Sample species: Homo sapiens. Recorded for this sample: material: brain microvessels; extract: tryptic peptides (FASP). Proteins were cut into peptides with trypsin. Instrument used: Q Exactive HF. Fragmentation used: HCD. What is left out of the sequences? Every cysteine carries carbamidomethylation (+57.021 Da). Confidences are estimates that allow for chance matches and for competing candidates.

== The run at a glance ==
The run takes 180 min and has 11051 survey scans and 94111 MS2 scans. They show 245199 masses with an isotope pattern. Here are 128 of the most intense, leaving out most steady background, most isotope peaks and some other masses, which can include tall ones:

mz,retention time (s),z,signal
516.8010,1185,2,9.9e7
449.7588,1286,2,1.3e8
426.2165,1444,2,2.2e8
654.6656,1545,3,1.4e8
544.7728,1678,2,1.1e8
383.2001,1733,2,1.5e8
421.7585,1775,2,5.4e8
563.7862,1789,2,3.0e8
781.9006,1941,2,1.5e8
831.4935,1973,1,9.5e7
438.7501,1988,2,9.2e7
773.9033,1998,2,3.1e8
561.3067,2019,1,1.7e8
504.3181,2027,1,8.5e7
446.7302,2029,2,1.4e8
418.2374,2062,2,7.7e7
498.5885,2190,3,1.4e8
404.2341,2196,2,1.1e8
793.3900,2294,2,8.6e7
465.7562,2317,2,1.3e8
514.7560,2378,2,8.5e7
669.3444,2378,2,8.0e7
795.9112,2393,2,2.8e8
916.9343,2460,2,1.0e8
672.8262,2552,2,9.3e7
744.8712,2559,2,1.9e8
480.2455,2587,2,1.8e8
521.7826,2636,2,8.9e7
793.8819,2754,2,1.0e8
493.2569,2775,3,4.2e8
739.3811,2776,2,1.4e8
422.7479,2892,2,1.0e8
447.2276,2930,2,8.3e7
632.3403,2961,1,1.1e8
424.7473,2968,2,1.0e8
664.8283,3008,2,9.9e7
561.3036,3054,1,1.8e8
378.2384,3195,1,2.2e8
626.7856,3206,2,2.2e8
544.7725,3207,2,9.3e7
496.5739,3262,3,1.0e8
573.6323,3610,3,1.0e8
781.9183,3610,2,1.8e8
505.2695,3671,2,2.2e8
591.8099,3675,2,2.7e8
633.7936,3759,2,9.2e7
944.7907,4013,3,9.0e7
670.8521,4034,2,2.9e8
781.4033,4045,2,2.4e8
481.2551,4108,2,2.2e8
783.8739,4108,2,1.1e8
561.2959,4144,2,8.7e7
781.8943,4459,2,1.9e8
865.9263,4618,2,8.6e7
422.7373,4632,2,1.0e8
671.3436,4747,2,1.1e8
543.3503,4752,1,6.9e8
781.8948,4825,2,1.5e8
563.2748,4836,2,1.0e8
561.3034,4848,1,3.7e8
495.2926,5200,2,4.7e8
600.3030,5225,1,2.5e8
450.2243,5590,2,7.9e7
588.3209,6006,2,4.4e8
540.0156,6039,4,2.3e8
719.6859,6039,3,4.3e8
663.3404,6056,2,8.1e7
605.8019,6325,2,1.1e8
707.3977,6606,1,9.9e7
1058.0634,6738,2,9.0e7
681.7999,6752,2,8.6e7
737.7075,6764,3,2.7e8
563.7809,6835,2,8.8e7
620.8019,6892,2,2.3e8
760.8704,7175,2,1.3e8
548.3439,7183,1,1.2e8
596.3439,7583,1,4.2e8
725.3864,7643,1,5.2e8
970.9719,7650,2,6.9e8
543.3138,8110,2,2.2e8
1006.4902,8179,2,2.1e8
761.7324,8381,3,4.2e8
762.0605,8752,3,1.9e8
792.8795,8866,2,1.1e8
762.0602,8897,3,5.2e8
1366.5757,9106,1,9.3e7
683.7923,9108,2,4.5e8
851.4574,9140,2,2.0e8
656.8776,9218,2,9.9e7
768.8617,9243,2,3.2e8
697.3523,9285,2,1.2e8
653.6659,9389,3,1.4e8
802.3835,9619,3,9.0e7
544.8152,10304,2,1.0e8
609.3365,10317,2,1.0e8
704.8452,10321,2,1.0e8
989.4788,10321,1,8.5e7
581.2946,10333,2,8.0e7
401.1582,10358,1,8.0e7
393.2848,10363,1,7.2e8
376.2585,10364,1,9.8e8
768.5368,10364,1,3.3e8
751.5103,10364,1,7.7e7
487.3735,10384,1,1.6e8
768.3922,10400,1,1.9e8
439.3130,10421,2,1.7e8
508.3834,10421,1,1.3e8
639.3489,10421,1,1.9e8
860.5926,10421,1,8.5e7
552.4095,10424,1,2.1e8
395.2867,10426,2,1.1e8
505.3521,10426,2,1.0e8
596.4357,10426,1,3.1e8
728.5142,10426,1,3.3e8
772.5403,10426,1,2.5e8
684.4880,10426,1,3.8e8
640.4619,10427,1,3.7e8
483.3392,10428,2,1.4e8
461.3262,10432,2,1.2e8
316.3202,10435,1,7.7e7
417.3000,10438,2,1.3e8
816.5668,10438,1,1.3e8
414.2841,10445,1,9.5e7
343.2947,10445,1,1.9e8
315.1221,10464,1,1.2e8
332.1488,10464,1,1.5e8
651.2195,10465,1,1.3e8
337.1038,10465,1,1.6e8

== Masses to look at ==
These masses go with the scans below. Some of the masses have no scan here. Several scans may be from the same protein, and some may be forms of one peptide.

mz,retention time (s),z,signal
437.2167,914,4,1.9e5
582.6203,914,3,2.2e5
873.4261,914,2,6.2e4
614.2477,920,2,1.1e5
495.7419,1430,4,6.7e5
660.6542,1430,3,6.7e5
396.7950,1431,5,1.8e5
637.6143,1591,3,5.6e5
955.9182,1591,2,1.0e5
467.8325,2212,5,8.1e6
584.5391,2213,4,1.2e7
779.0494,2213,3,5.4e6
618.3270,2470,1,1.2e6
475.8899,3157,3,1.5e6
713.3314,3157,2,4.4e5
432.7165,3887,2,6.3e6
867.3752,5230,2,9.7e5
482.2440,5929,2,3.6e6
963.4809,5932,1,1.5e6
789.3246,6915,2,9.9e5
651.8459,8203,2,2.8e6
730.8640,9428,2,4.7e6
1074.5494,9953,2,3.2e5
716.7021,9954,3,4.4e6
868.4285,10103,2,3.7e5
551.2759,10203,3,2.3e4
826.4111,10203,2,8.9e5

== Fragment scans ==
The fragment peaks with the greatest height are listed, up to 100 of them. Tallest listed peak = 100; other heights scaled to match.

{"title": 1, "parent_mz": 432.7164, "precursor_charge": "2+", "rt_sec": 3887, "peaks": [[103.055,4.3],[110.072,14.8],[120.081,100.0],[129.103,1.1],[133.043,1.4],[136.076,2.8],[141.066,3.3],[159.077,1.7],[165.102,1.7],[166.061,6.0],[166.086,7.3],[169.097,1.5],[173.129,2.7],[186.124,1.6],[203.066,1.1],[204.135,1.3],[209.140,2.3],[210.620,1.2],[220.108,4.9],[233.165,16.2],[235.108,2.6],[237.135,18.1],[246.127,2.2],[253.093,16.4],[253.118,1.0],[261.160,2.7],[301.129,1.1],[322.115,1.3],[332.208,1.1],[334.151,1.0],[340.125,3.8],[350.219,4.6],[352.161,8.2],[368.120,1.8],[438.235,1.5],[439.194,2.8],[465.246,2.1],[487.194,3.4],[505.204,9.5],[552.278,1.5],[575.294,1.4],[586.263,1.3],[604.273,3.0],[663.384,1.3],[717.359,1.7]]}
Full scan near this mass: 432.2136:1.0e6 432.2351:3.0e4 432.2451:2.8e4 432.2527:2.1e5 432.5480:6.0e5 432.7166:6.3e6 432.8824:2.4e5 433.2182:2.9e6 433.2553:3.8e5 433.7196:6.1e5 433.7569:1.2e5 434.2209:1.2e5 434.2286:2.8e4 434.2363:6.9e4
Peptide call: FLVHDSF
Chance of being right: 80%
Next best: anything else (prob. 20%)
Protein: Basement membrane-specific heparan sulfate proteoglycan core protein (HSPG2, P98160), if the peptide is right
Ion assignments: 110.072 = immonium H, 120.081 = immonium F, 166.086 = y1, 203.066 = internal DS, 209.140 = internal VH-CO, 233.165 = a2, 235.108 = y2-H2O, 237.135 = internal VH, 253.093 = internal HD, 253.118 = y2, 261.160 = b2, 322.115 = internal HDS-H2O, 340.125 = internal HDS, 350.219 = internal LVH, 352.161 = internal VHD, 439.194 = internal VHDS, 465.246 = internal LVHD, 487.194 = y4-H2O, 505.204 = y4, 586.263 = y5-H2O, 604.273 = y5, 717.359 = y6

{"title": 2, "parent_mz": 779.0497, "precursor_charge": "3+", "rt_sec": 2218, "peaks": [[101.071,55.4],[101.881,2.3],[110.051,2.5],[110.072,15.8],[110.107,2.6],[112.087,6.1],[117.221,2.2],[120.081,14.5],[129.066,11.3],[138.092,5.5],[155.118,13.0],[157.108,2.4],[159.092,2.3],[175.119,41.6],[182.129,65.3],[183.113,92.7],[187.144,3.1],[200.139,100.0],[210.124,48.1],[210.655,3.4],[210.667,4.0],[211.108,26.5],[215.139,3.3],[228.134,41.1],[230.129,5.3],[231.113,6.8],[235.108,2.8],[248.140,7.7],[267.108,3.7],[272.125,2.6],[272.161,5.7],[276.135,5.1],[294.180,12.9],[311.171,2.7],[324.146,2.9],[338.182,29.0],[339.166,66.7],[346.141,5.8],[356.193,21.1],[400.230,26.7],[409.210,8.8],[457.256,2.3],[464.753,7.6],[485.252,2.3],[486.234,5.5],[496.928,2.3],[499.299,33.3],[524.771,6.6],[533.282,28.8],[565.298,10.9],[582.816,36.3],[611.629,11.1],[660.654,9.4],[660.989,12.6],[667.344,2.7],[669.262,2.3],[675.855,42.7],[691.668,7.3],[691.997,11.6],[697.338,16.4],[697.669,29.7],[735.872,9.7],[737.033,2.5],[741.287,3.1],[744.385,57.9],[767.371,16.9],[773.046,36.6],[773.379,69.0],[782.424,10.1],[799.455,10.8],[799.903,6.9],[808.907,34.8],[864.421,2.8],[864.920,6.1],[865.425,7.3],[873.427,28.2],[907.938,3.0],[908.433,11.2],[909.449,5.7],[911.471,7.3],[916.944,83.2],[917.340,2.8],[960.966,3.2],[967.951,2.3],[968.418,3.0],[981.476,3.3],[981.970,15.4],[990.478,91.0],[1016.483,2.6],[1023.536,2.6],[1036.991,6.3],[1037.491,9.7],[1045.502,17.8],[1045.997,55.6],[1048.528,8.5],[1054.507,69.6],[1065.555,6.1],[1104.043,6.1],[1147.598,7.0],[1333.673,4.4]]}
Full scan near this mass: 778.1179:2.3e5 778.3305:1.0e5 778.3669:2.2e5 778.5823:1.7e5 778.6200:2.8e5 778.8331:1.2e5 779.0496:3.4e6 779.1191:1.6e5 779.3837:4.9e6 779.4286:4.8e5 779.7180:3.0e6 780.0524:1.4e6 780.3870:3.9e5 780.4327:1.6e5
Peptide call: QVQFSEEHWVHESGRPVQR
Chance of being right: 99%
Next best: nothing close
Protein: Basement membrane-specific heparan sulfate proteoglycan core protein (HSPG2, P98160)
Ion assignments: 101.071 = a1, 110.072 = immonium H, 112.087 = immonium R-NH3, 120.081 = immonium F, 157.108 = y1-H2O, 159.092 = immonium W, 175.119 = y1, 200.139 = a2, 210.124 = b2-H2O, 211.108 = b2-NH3, 228.134 = b2, 235.108 = internal FS, 248.140 = internal QF-CO, 267.108 = internal EH, 276.135 = internal QF, 324.146 = internal HW, 338.182 = b3-H2O, 339.166 = b3-NH3, 356.193 = b3, 400.230 = y7++, 464.753 = y8++, 485.252 = b4-H2O, 486.234 = b4-NH3, 499.299 = y4, 524.771 = y9-NH3++, 533.282 = y9++, 582.816 = y10++, 660.654 = y16+++, 660.989 = y16+++ isotope, 667.344 = y11-NH3++, 675.855 = y11++, 735.872 = y12-NH3++, 744.385 = y12++, 773.046 = precursor-H2O+++, 773.379 = precursor-NH3+++, 782.424 = y7-NH3, 799.455 = y7, 799.903 = y13-H2O++, 808.907 = y13++, 864.421 = y14-H2O++, 864.920 = y14-NH3++, 865.425 = y14-NH3++ isotope, 873.427 = y14++, 907.938 = y15-H2O++, 908.433 = y15-NH3++, 911.471 = y8-NH3, 916.944 = y15++, 968.418 = b8-NH3, 981.476 = y16-H2O++, 981.970 = y16-NH3++, 990.478 = y16++, 1045.502 = y17-H2O++, 1045.997 = y17-NH3++, 1048.528 = y9-NH3, 1054.507 = y17++, 1065.555 = y9, 1104.043 = y18++, 1147.598 = y10-NH3, 1333.673 = y11-NH3

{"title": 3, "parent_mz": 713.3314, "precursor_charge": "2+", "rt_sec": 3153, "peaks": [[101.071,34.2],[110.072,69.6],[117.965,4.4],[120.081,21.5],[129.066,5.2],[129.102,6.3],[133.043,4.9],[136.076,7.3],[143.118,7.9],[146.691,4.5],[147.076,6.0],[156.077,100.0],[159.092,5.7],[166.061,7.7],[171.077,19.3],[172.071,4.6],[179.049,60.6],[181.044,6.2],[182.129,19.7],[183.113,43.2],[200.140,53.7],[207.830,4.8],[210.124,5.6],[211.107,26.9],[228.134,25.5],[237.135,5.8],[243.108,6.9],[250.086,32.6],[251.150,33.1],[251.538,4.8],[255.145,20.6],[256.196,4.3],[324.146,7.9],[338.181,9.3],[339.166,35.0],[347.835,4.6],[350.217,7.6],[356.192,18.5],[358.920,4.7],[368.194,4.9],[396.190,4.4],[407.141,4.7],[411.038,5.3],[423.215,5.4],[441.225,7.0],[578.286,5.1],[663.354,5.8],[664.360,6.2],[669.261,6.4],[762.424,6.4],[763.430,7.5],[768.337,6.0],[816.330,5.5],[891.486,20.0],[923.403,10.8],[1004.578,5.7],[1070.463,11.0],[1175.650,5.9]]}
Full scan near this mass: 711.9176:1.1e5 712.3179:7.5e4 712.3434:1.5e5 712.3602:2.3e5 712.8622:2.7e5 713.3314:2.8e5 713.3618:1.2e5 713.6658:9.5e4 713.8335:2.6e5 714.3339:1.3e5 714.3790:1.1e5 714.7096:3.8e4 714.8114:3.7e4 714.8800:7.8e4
Against scan 2, the neutral mass is about 909.48 Da lighter. Shared peaks include scan 2's b2 and b3. Shifted by that mass: scan 2's y9 to 156.077 (y1 here).
Peptide call: QVQFSEEHWVH
Chance of being right: 99%
Next best: nothing close
Protein: Basement membrane-specific heparan sulfate proteoglycan core protein (HSPG2, P98160)
Ion assignments: 101.071 = a1, 110.072 = immonium H, 120.081 = immonium F, 156.077 = y1, 159.092 = immonium W, 200.140 = a2, 210.124 = b2-H2O, 211.107 = b2-NH3, 228.134 = b2, 237.135 = y2-H2O, 255.145 = y2, 324.146 = internal HW, 338.181 = b3-H2O, 339.166 = b3-NH3, 356.192 = b3, 423.215 = y3-H2O, 441.225 = y3, 578.286 = y4, 923.403 = y7, 1070.463 = y8

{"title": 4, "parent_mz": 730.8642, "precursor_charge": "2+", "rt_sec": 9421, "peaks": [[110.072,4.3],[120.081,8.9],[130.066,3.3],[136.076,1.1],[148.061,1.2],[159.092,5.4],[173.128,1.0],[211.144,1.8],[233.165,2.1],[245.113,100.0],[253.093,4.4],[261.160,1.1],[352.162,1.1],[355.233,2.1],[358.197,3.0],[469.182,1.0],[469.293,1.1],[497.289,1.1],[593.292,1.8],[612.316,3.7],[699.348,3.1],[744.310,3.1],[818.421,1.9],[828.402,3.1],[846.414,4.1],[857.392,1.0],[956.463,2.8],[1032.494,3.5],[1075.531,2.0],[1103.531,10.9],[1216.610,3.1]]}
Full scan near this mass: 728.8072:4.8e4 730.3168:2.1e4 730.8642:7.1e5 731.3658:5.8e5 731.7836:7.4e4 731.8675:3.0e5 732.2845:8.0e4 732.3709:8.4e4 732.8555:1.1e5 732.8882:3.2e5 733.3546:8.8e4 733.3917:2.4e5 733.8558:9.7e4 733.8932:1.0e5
Peptide call: FLVHDSFWALPE
Chance of being right: 99%
Next best: nothing close
Protein: Basement membrane-specific heparan sulfate proteoglycan core protein (HSPG2, P98160)
Ion assignments: 110.072 = immonium H, 120.081 = immonium F, 148.061 = y1, 159.092 = immonium W, 211.144 = internal LP, 233.165 = a2, 245.113 = y2, 253.093 = internal HD, 261.160 = b2, 352.162 = internal VHD, 358.197 = y3, 469.293 = a4, 497.289 = b4, 612.316 = b5, 699.348 = b6, 818.421 = a7, 828.402 = b7-H2O, 846.414 = b7, 1032.494 = b8, 1075.531 = a9, 1103.531 = b9, 1216.610 = b10

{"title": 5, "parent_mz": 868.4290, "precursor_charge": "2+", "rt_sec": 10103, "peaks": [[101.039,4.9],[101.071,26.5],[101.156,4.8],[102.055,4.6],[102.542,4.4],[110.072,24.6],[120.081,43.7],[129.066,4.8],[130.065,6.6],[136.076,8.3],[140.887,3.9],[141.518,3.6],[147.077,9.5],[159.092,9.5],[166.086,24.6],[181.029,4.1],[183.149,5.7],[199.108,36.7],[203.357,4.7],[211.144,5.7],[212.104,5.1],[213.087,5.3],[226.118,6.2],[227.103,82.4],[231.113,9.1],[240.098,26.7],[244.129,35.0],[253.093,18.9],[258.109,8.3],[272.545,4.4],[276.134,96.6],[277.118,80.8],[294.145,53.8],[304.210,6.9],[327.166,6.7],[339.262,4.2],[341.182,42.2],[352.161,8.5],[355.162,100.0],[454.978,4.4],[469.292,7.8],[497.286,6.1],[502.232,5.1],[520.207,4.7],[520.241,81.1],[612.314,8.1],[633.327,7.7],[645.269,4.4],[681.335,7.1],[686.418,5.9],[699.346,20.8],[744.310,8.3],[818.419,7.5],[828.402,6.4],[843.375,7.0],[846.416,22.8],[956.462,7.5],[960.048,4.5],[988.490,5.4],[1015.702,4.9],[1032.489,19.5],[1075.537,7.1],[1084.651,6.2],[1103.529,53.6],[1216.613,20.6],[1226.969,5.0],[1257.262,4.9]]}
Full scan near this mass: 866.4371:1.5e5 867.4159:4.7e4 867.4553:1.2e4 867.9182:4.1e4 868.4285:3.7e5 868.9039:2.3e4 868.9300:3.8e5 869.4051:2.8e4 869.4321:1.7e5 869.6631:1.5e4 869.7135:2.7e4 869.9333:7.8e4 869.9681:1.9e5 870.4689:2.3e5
Against scan 4, the neutral mass is about 275.13 Da heavier. Shared peaks include that scan's b4, b5, b6, b7, b8, b9 and b10. Moved by the same mass: that scan's y2 to 520.241 (y4 here), y3 to 633.327 (y5 here).
Peptide call: FLVHDSFWALPEQF
Chance of being right: 99%
Next best: nothing close
Protein: Basement membrane-specific heparan sulfate proteoglycan core protein (HSPG2, P98160)
Ion assignments: 101.071 = immonium Q, 102.055 = immonium E, 110.072 = immonium H, 120.081 = immonium F, 159.092 = immonium W, 166.086 = y1, 183.149 = internal LP-CO, 199.108 = internal PE-CO, 211.144 = internal LP, 227.103 = internal PE, 240.098 = internal EQ-H2O, 253.093 = internal HD, 258.109 = internal EQ, 276.134 = y2-H2O, 277.118 = y2-NH3, 294.145 = y2, 352.161 = internal VHD, 355.162 = internal PEQ, 469.292 = a4, 497.286 = b4, 502.232 = y4-H2O, 520.241 = y4, 612.314 = b5, 633.327 = y5, 681.335 = b6-H2O, 699.346 = b6, 818.419 = a7, 828.402 = b7-H2O, 846.416 = b7, 1032.489 = b8, 1075.537 = a9, 1103.529 = b9, 1216.613 = b10

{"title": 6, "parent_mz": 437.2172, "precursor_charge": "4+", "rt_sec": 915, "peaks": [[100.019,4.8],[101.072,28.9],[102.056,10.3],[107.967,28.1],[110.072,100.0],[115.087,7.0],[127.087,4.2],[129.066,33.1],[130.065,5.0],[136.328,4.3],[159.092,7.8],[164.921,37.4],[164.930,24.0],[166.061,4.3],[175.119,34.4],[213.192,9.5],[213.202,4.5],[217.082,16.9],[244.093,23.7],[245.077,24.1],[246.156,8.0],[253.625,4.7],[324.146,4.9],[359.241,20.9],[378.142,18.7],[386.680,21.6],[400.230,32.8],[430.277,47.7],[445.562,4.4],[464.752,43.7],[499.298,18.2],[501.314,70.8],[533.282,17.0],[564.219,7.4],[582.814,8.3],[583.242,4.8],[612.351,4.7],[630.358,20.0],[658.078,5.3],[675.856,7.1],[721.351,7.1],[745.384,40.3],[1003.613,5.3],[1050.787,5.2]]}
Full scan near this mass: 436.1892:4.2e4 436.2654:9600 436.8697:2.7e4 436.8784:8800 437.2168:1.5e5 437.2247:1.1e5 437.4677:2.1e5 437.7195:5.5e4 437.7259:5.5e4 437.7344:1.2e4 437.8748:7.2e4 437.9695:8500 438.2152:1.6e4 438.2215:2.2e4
Relative to scan 2, this peptide measures about 589.29 Da lighter. The peaks in common include that scan's y1, y4, y7++, y8++, y9++, y10++ and y11++.
Peptide call: EEHWVHESGRPVQR
Chance of being right: 99%
Next best: nothing close
Protein: Basement membrane-specific heparan sulfate proteoglycan core protein (HSPG2, P98160)
Ion assignments: 101.072 = immonium Q, 102.056 = a1, 110.072 = immonium H, 159.092 = immonium W, 175.119 = y1, 378.142 = b3-H2O, 400.230 = y7++, 464.752 = y8++, 499.298 = y4, 533.282 = y9++, 564.219 = b4-H2O, 582.814 = y10++, 675.856 = y11++

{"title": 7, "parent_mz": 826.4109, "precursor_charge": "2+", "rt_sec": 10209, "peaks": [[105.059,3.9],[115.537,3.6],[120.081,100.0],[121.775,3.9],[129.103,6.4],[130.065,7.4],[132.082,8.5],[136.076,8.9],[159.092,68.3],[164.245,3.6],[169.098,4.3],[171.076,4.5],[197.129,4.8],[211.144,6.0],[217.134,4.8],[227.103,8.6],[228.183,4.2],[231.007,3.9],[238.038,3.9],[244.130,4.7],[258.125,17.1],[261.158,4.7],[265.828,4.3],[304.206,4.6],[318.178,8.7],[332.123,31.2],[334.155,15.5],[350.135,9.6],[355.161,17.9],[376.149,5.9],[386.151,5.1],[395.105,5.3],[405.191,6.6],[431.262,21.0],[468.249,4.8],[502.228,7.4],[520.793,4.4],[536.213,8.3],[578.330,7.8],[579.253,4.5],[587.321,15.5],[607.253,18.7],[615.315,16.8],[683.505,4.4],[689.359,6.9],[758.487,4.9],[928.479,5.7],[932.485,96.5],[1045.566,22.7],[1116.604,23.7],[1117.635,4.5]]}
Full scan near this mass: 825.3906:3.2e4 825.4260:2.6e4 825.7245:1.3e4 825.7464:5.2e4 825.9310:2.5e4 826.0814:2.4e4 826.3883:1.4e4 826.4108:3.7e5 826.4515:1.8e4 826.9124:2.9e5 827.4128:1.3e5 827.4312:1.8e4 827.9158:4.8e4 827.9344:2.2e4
Peptide call: DSFWALPEQFLGNK
Chance of being right: 99%
Next best: nothing close
Protein: Basement membrane-specific heparan sulfate proteoglycan core protein (HSPG2, P98160)
Ion assignments: 120.081 = immonium F, 129.103 = y1-H2O, 159.092 = immonium W, 211.144 = internal LP, 227.103 = internal PE, 244.130 = y2-NH3, 258.125 = internal WA, 261.158 = y2, 318.178 = y3, 332.123 = b3-H2O, 334.155 = internal FW, 350.135 = b3, 355.161 = internal PEQ, 405.191 = internal FWA, 431.262 = y4, 468.249 = internal LPEQ, 502.228 = internal PEQF, 536.213 = b4, 578.330 = y5, 579.253 = a5, 607.253 = b5, 615.315 = internal PEQFL, 689.359 = y6-NH3, 932.485 = y8, 1045.566 = y9, 1116.604 = y10

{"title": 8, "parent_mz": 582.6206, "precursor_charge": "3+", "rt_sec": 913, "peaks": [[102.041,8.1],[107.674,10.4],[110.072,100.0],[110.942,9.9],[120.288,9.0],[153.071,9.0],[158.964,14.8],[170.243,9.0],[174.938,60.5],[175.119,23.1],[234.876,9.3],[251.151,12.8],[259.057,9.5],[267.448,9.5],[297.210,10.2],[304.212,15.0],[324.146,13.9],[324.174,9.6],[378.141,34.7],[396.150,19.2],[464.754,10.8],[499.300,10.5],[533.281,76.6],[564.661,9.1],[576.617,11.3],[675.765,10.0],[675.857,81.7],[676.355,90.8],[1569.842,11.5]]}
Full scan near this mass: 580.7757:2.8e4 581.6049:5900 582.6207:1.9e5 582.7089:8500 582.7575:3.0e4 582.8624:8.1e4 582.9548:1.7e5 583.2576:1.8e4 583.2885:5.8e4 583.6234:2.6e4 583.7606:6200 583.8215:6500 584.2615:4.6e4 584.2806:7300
Same neutral mass as scan 6, at another charge and at about the same time. Recurring here: that scan's y1, y4, y8++, y9++ and y11++.
Peptide call: EEHWVHESGRPVQR
Chance of being right: 90%
Next best: nothing close
Protein: Basement membrane-specific heparan sulfate proteoglycan core protein (HSPG2, P98160)
Ion assignments: 110.072 = immonium H, 175.119 = y1, 324.146 = internal HW, 378.141 = b3-H2O, 396.150 = b3, 464.754 = y8++, 499.300 = y4, 533.281 = y9++, 576.617 = precursor-H2O+++, 675.857 = y11++, 676.355 = y11++ isotope

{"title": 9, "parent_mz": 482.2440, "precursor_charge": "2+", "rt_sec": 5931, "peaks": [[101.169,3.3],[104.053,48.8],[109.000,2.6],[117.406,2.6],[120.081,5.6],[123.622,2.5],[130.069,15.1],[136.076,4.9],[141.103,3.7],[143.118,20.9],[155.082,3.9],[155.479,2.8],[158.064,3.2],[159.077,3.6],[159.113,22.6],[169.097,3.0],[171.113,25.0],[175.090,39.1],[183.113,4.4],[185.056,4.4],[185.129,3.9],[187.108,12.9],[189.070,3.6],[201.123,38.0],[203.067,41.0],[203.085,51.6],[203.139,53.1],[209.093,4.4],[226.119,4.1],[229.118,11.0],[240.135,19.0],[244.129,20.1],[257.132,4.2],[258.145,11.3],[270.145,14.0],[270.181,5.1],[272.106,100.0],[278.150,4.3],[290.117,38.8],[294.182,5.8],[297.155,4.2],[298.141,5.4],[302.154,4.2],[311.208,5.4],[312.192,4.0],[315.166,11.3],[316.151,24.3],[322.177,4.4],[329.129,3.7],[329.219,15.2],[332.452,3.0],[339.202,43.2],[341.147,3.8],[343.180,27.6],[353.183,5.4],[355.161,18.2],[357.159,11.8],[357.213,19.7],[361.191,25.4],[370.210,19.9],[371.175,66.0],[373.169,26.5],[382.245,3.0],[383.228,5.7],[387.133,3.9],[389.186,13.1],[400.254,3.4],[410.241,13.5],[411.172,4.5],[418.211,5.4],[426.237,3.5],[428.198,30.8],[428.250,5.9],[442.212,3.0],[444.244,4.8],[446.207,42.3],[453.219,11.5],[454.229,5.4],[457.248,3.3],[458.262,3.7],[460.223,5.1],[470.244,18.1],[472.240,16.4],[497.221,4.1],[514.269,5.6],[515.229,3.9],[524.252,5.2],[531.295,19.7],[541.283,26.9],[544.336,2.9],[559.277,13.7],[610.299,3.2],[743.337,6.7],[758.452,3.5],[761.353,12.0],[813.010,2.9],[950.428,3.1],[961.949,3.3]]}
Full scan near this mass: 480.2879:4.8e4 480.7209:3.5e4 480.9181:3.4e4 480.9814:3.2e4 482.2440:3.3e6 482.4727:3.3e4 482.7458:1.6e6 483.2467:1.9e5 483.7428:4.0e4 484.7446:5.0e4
Peptide call: MASVGLSDIA
Chance of being right: 98%
Next best: nothing close
Protein: Basement membrane-specific heparan sulfate proteoglycan core protein (HSPG2, P98160)
Ion assignments: 104.053 = immonium M, 175.090 = a2, 185.129 = y2-H2O, 203.085 = b2, 203.139 = y2, 226.119 = internal SVG-H2O, 240.135 = internal ASV-H2O, 244.129 = internal SVG, 258.145 = internal ASV, 270.181 = internal VGL, 272.106 = b3-H2O, 290.117 = b3, 298.141 = internal LSD-H2O, 315.166 = internal ASVG, 316.151 = internal LSD, 357.213 = internal SVGL, 361.191 = a4, 371.175 = b4-H2O, 373.169 = internal GLSD, 389.186 = b4, 418.211 = a5, 428.198 = b5-H2O, 446.207 = b5, 541.283 = b6-H2O, 743.337 = b8-H2O, 761.353 = b8

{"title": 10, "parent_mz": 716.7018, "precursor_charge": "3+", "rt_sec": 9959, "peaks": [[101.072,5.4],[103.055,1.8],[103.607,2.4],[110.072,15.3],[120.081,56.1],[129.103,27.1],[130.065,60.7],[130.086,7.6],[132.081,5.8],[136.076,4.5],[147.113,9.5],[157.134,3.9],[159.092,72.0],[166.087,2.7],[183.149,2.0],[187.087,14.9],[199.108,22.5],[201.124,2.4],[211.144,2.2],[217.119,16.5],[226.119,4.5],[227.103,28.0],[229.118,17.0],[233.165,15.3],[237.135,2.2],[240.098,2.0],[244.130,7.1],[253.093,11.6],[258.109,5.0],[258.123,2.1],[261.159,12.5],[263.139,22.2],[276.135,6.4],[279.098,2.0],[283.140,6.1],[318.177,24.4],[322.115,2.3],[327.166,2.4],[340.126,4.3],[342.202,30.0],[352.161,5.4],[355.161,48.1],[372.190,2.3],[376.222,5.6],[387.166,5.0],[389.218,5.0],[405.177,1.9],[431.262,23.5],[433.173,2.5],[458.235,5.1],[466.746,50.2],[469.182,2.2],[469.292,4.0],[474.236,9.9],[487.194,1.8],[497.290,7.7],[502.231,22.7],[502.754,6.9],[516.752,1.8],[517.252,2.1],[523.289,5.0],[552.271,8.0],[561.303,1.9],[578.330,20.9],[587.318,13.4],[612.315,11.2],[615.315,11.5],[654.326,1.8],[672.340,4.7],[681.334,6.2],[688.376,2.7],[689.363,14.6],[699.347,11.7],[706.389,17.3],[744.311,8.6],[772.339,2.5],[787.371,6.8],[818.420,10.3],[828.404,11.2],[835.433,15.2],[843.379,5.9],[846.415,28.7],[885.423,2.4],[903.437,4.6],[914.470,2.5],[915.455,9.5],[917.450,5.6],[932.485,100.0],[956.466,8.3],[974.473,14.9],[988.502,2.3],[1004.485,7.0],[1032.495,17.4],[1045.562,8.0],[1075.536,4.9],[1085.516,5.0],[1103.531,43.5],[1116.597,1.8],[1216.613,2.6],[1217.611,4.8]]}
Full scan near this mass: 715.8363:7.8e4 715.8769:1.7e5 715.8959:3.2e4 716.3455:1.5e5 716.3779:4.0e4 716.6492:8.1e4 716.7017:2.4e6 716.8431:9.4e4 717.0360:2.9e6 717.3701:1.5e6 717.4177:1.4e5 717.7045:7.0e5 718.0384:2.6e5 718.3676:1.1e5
Against scan 5, this peptide measures about 412.24 Da heavier. Recurring here: that scan's b4, b5, b6, b7, b8, b9 and b10. Shifted by that mass: scan 5's y1 to 578.330 (y5 here), y2 to 706.389 (y6 here), y4 to 932.485 (y8 here), y5 to 1045.562 (y9 here).
Peptide call: FLVHDSFWALPEQFLGNK
Chance of being right: 99%
Next best: nothing close
Protein: Basement membrane-specific heparan sulfate proteoglycan core protein (HSPG2, P98160)
Ion assignments: 101.072 = immonium Q, 110.072 = immonium H, 120.081 = immonium F, 129.103 = y1-H2O, 130.086 = y1-NH3, 147.113 = y1, 159.092 = immonium W, 183.149 = internal LP-CO, 199.108 = internal PE-CO, 211.144 = internal LP, 227.103 = internal PE, 233.165 = a2, 237.135 = internal VH, 240.098 = internal EQ-H2O, 244.130 = y2-NH3, 253.093 = internal HD, 258.109 = internal EQ, 258.123 = internal WA, 261.159 = b2, 276.135 = internal QF, 318.177 = y3, 322.115 = internal HDS-H2O, 340.126 = internal HDS, 352.161 = internal VHD, 355.161 = internal PEQ, 387.166 = internal EQF-H2O, 389.218 = internal QFL, 405.177 = internal EQF, 431.262 = y4, 458.235 = y8-NH3++, 466.746 = y8++, 469.292 = a4, 487.194 = internal HDSF, 497.290 = b4, 502.231 = internal PEQF, 516.752 = b8++, 517.252 = b8++ isotope, 523.289 = y9++, 552.271 = b9++, 561.303 = y5-NH3, 578.330 = y5, 612.315 = b5, 615.315 = internal PEQFL, 672.340 = internal PEQFLG, 681.334 = b6-H2O, 689.363 = y6-NH3, 699.347 = b6, 706.389 = y6, 818.420 = a7, 828.404 = b7-H2O, 835.433 = y7, 846.415 = b7, 914.470 = y8-H2O, 915.455 = y8-NH3, 932.485 = y8, 1032.495 = b8, 1045.562 = y9, 1075.536 = a9, 1085.516 = b9-H2O, 1103.531 = b9, 1116.597 = y10, 1216.613 = b10

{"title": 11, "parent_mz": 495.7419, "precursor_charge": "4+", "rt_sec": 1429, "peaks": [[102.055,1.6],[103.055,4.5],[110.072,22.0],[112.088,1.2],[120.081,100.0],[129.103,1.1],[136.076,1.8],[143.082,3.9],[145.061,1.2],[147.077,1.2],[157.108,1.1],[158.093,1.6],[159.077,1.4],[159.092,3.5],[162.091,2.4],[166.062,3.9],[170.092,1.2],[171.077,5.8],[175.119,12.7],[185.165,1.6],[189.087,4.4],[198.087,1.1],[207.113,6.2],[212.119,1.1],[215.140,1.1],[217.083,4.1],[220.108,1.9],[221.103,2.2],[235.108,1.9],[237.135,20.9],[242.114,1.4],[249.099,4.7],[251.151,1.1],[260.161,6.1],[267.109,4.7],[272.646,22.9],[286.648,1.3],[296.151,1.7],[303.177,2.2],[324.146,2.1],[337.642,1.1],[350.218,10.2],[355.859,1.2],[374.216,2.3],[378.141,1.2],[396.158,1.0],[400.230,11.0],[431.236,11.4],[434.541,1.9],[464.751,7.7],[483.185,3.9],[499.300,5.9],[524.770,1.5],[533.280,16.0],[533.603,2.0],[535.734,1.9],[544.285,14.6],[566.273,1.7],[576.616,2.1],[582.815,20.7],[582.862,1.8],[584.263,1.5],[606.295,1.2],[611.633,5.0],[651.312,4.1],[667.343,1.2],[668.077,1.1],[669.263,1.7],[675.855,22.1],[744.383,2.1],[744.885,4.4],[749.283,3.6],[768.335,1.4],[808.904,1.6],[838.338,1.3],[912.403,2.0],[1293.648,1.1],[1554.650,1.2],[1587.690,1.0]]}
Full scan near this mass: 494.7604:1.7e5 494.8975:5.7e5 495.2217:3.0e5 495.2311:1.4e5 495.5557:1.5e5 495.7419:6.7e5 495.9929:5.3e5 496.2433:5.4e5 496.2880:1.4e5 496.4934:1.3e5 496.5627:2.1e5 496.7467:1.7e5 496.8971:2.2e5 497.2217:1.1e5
Against scan 8, the neutral mass is about 234.10 Da heavier. Recurring here: scan 8's y1, y4, y8++, y9++ and y11++.
Peptide call: FSEEHWVHESGRPVQR
Chance of being right: 99%
Next best: nothing close
Protein: Basement membrane-specific heparan sulfate proteoglycan core protein (HSPG2, P98160)
Ion assignments: 102.055 = immonium E, 110.072 = immonium H, 112.088 = immonium R-NH3, 120.081 = immonium F, 145.061 = internal SG, 157.108 = y1-H2O, 158.093 = y1-NH3, 159.092 = immonium W, 175.119 = y1, 189.087 = internal SE-CO, 207.113 = a2, 217.083 = internal SE, 235.108 = b2, 237.135 = internal VH, 249.099 = internal EH-H2O, 267.109 = internal EH, 296.151 = internal HW-CO, 303.177 = y2, 324.146 = internal HW, 355.859 = y9+++, 400.230 = y7++, 464.751 = y8++, 483.185 = internal SEEH, 499.300 = y4, 524.770 = y9-NH3++, 533.280 = y9++, 582.815 = y10++, 611.633 = y15+++, 667.343 = y11-NH3++, 675.855 = y11++, 744.383 = y12++, 808.904 = y13++

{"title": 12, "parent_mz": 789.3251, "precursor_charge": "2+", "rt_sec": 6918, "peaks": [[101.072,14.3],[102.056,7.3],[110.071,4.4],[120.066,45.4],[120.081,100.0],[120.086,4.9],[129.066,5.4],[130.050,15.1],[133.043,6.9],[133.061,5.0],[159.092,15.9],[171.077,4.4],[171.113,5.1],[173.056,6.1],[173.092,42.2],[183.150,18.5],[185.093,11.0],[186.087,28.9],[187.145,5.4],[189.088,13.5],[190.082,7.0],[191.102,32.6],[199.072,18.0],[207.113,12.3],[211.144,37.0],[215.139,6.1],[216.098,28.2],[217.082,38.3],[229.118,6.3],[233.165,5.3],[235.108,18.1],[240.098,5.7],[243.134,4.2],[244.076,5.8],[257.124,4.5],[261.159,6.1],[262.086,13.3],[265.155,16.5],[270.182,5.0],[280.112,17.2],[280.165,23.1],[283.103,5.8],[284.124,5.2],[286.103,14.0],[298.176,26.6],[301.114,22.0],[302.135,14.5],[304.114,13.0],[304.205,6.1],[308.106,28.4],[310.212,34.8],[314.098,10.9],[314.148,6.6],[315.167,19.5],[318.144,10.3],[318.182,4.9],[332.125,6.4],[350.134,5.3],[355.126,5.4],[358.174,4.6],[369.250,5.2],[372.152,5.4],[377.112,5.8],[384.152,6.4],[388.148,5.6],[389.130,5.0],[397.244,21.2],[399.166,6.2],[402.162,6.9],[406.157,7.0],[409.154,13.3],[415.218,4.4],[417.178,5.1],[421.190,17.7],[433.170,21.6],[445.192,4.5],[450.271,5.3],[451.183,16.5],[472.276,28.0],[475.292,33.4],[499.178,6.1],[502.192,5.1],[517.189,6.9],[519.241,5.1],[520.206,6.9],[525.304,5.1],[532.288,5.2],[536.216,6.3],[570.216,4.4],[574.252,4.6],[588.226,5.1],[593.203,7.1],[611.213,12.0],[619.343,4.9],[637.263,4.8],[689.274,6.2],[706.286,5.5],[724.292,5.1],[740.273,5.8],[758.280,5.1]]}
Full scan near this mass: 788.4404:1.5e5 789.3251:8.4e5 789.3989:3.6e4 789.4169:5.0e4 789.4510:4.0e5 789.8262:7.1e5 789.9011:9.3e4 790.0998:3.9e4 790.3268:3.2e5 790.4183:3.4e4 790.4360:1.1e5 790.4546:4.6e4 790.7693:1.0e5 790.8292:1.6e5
Peptide call: FSDTCFLDTDGQAT
Chance of being right: 99%
Next best: nothing close
Protein: Basement membrane-specific heparan sulfate proteoglycan core protein (HSPG2, P98160)
Ion assignments: 101.072 = immonium Q, 102.056 = y1-H2O, 120.066 = y1, 120.081 = immonium F, 133.043 = immonium C(cam), 173.092 = y2-H2O, 191.102 = y2, 207.113 = a2, 235.108 = b2, 257.124 = internal GQA, 286.103 = internal SDT-H2O, 301.114 = internal DGQ, 302.135 = y3-NH3, 304.114 = internal SDT, 332.125 = b3-H2O, 350.134 = b3, 358.174 = y4-H2O, 372.152 = internal DGQA, 377.112 = internal DTC, 389.130 = internal DTDG, 402.162 = internal TDGQ, 409.154 = internal TCF, 421.190 = internal CFL, 433.170 = b4-H2O, 445.192 = internal LDTD, 451.183 = b4, 536.216 = internal CFLD, 574.252 = y6-H2O, 593.203 = b5-H2O, 611.213 = b5, 689.274 = y7-H2O, 740.273 = b6-H2O, 758.280 = b6

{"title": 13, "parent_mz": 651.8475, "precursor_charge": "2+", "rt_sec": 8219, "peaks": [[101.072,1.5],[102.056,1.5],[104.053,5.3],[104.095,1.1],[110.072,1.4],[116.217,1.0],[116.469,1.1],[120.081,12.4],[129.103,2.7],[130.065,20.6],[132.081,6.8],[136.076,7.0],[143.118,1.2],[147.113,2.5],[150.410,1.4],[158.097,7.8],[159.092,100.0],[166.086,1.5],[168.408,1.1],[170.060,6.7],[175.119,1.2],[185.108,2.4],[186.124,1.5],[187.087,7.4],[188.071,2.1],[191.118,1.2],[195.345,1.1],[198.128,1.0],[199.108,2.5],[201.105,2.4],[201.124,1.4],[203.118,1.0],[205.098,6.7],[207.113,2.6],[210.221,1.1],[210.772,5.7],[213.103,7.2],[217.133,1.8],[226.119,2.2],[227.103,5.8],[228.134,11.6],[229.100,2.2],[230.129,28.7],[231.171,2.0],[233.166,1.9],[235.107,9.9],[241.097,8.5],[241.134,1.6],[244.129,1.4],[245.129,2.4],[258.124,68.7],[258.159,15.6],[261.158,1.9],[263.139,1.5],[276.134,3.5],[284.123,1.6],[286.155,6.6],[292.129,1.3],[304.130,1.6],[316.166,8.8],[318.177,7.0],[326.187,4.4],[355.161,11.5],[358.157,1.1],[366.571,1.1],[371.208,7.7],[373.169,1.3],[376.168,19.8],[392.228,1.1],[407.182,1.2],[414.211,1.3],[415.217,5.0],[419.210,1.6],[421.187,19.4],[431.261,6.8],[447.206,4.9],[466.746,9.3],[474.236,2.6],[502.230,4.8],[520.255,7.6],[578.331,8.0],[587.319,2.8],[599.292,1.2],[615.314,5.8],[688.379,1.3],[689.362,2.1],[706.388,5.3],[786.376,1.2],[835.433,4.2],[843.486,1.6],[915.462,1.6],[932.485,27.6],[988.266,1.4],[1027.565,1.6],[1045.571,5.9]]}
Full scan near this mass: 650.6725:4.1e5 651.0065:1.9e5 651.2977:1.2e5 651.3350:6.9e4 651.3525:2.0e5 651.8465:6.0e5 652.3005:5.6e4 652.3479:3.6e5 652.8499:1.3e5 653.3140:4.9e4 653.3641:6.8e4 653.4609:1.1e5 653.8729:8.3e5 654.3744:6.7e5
Against scan 7, the neutral mass is about 349.13 Da lighter. The peaks in common include that scan's y2, y3, y4, y5, y8 and y9. Shifted by that mass: that scan's b5 to 258.124 (b2 here).
Peptide call: WALPEQFLGNK
Chance of being right: 99%
Next best: nothing close
Protein: Basement membrane-specific heparan sulfate proteoglycan core protein (HSPG2, P98160)
Ion assignments: 101.072 = immonium Q, 102.056 = immonium E, 120.081 = immonium F, 129.103 = y1-H2O, 147.113 = y1, 159.092 = immonium W, 199.108 = internal PE-CO, 227.103 = internal PE, 230.129 = a2, 244.129 = y2-NH3, 258.124 = b2, 261.158 = y2, 276.134 = internal QF, 318.177 = y3, 355.161 = internal PEQ, 371.208 = b3, 431.261 = y4, 466.746 = y8++, 502.230 = internal PEQF, 578.331 = y5, 615.314 = internal PEQFL, 689.362 = y6-NH3, 706.388 = y6, 835.433 = y7, 915.462 = y8-NH3, 932.485 = y8, 1027.565 = y9-H2O, 1045.571 = y9

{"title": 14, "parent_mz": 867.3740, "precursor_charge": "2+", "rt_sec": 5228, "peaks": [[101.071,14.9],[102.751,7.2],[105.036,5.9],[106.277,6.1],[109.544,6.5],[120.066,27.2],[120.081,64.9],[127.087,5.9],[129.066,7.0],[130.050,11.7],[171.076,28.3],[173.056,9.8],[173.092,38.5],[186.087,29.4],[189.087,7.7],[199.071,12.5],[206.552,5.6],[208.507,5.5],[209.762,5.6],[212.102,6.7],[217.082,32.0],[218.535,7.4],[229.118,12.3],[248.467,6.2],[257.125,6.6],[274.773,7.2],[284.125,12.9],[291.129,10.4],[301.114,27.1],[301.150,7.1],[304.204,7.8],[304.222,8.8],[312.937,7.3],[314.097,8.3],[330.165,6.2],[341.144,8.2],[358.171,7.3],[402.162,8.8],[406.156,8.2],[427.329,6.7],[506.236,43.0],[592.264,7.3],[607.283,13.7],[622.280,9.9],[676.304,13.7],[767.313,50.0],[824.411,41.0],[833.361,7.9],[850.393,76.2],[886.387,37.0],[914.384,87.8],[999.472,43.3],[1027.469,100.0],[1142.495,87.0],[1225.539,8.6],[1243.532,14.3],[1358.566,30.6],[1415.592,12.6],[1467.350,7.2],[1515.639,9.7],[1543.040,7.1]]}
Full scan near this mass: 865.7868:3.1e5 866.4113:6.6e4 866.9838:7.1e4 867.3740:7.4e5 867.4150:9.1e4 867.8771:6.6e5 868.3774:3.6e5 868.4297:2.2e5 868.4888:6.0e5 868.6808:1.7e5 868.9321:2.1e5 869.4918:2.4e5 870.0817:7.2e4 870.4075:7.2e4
Against scan 12, the neutral mass is about 156.10 Da heavier. Shared peaks include scan 12's y1. Moved by the same mass: that scan's b3 to 506.236 (b4 here), b4 to 607.283 (b5 here), b5 to 767.313 (b6 here), b6 to 914.384 (b7 here).
Peptide call: RFSDTCFLDTDGQAT
Chance of being right: 99%
Next best: nothing close
Protein: Basement membrane-specific heparan sulfate proteoglycan core protein (HSPG2, P98160)
Ion assignments: 101.071 = immonium Q, 120.066 = y1, 120.081 = immonium F, 173.056 = internal DG, 173.092 = y2-H2O, 186.087 = internal GQ, 189.087 = internal DT-CO, 199.071 = internal DT-H2O, 217.082 = internal DT, 229.118 = internal LD, 257.125 = internal GQA, 301.114 = internal DGQ, 301.150 = y3-H2O, 330.165 = internal LDT, 358.171 = y4-H2O, 402.162 = internal TDGQ, 506.236 = b4, 592.264 = y6, 607.283 = b5, 622.280 = b10++, 767.313 = b6, 886.387 = a7, 914.384 = b7, 999.472 = a8, 1027.469 = b8, 1142.495 = b9, 1225.539 = b10-H2O, 1243.532 = b10, 1358.566 = b11, 1415.592 = b12

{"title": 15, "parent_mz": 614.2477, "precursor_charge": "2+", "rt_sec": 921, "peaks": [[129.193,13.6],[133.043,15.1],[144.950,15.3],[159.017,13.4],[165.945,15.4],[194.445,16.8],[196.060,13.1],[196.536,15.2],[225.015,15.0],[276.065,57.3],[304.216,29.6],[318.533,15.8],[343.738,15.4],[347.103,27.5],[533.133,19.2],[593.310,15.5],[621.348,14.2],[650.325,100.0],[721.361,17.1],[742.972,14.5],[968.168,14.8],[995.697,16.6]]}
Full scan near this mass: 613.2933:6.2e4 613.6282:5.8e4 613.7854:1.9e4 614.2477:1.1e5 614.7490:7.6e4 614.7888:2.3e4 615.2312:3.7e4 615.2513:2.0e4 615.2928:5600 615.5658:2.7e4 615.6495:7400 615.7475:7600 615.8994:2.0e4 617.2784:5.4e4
Peptide call: CDACAPGYTGR
Chance of being right: 90%
Next best: nothing close
Protein: Basement membrane-specific heparan sulfate proteoglycan core protein (HSPG2, P98160)
Ion assignments: 133.043 = a1, 276.065 = b2, 347.103 = b3, 650.325 = y6, 721.361 = y7

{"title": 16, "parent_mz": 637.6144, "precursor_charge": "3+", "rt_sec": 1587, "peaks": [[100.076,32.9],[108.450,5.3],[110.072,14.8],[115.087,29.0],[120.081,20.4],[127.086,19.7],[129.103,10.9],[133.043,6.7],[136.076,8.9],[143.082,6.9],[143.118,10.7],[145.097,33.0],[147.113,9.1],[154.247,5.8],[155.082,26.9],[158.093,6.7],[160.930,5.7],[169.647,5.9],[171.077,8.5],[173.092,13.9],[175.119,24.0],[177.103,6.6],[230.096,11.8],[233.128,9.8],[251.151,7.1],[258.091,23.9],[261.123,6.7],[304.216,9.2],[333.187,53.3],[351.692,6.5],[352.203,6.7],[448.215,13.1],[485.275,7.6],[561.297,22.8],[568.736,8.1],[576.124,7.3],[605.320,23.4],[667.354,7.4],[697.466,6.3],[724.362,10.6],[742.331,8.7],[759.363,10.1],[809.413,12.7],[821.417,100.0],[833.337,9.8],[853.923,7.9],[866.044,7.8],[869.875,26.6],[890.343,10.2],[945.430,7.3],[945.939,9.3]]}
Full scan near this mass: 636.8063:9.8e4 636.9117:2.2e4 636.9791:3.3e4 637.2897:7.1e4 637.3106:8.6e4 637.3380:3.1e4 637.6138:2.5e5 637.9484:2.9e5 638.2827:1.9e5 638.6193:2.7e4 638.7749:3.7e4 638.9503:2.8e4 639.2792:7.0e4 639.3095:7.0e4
Peptide call: ATSCRPCPCPYIDASR
Chance of being right: 99%
Next best: nothing close
Protein: Basement membrane-specific heparan sulfate proteoglycan core protein (HSPG2, P98160)
Ion assignments: 133.043 = immonium C(cam), 136.076 = immonium Y, 145.097 = a2, 155.082 = b2-H2O, 158.093 = y1-NH3, 173.092 = b2, 175.119 = y1, 230.096 = internal PC-CO, 233.128 = internal PY-CO, 258.091 = internal PC, 261.123 = internal PY, 333.187 = y3, 448.215 = y4, 561.297 = y5, 724.362 = y6, 821.417 = y7, 833.337 = b7, 869.875 = y14++

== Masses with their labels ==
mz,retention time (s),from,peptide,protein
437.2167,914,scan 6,EEHWVHESGRPVQR,HSPG2
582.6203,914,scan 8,EEHWVHESGRPVQR,HSPG2
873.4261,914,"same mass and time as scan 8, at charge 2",EEHWVHESGRPVQR,HSPG2
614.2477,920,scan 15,CDACAPGYTGR,HSPG2
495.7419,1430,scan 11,FSEEHWVHESGRPVQR,HSPG2
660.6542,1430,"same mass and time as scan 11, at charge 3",FSEEHWVHESGRPVQR,HSPG2
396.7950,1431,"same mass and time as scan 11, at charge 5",FSEEHWVHESGRPVQR,HSPG2
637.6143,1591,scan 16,ATSCRPCPCPYIDASR,HSPG2
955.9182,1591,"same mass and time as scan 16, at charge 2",ATSCRPCPCPYIDASR,HSPG2
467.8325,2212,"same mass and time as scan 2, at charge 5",QVQFSEEHWVHESGRPVQR,HSPG2
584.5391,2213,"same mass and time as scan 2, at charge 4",QVQFSEEHWVHESGRPVQR,HSPG2
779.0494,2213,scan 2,QVQFSEEHWVHESGRPVQR,HSPG2
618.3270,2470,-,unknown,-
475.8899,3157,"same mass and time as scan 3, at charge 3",QVQFSEEHWVH,HSPG2
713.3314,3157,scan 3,QVQFSEEHWVH,HSPG2
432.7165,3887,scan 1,FLVHDSF (uncertain),"HSPG2, if the peptide is right"
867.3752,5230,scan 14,RFSDTCFLDTDGQAT,HSPG2
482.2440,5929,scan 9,MASVGLSDIA,HSPG2
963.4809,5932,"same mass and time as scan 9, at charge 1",MASVGLSDIA,HSPG2
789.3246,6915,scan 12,FSDTCFLDTDGQAT,HSPG2
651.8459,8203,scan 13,WALPEQFLGNK,HSPG2
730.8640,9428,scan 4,FLVHDSFWALPE,HSPG2
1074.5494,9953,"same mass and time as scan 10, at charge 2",FLVHDSFWALPEQFLGNK,HSPG2
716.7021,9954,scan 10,FLVHDSFWALPEQFLGNK,HSPG2
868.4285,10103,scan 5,FLVHDSFWALPEQF,HSPG2
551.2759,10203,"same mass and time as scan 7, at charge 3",DSFWALPEQFLGNK,HSPG2
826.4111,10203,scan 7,DSFWALPEQFLGNK,HSPG2

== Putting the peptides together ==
- Scans 2, 3, 4, 5, 6, 7, 8, 9, 10, 11, 12, 13, 14, 15 and 16: 14 peptides of Basement membrane-specific heparan sulfate proteoglycan core protein (HSPG2, P98160). These scans cover residues 589-606, 661-679, 702-711 and 808-849 of its 4391 residues. Scan 1 may belong here too.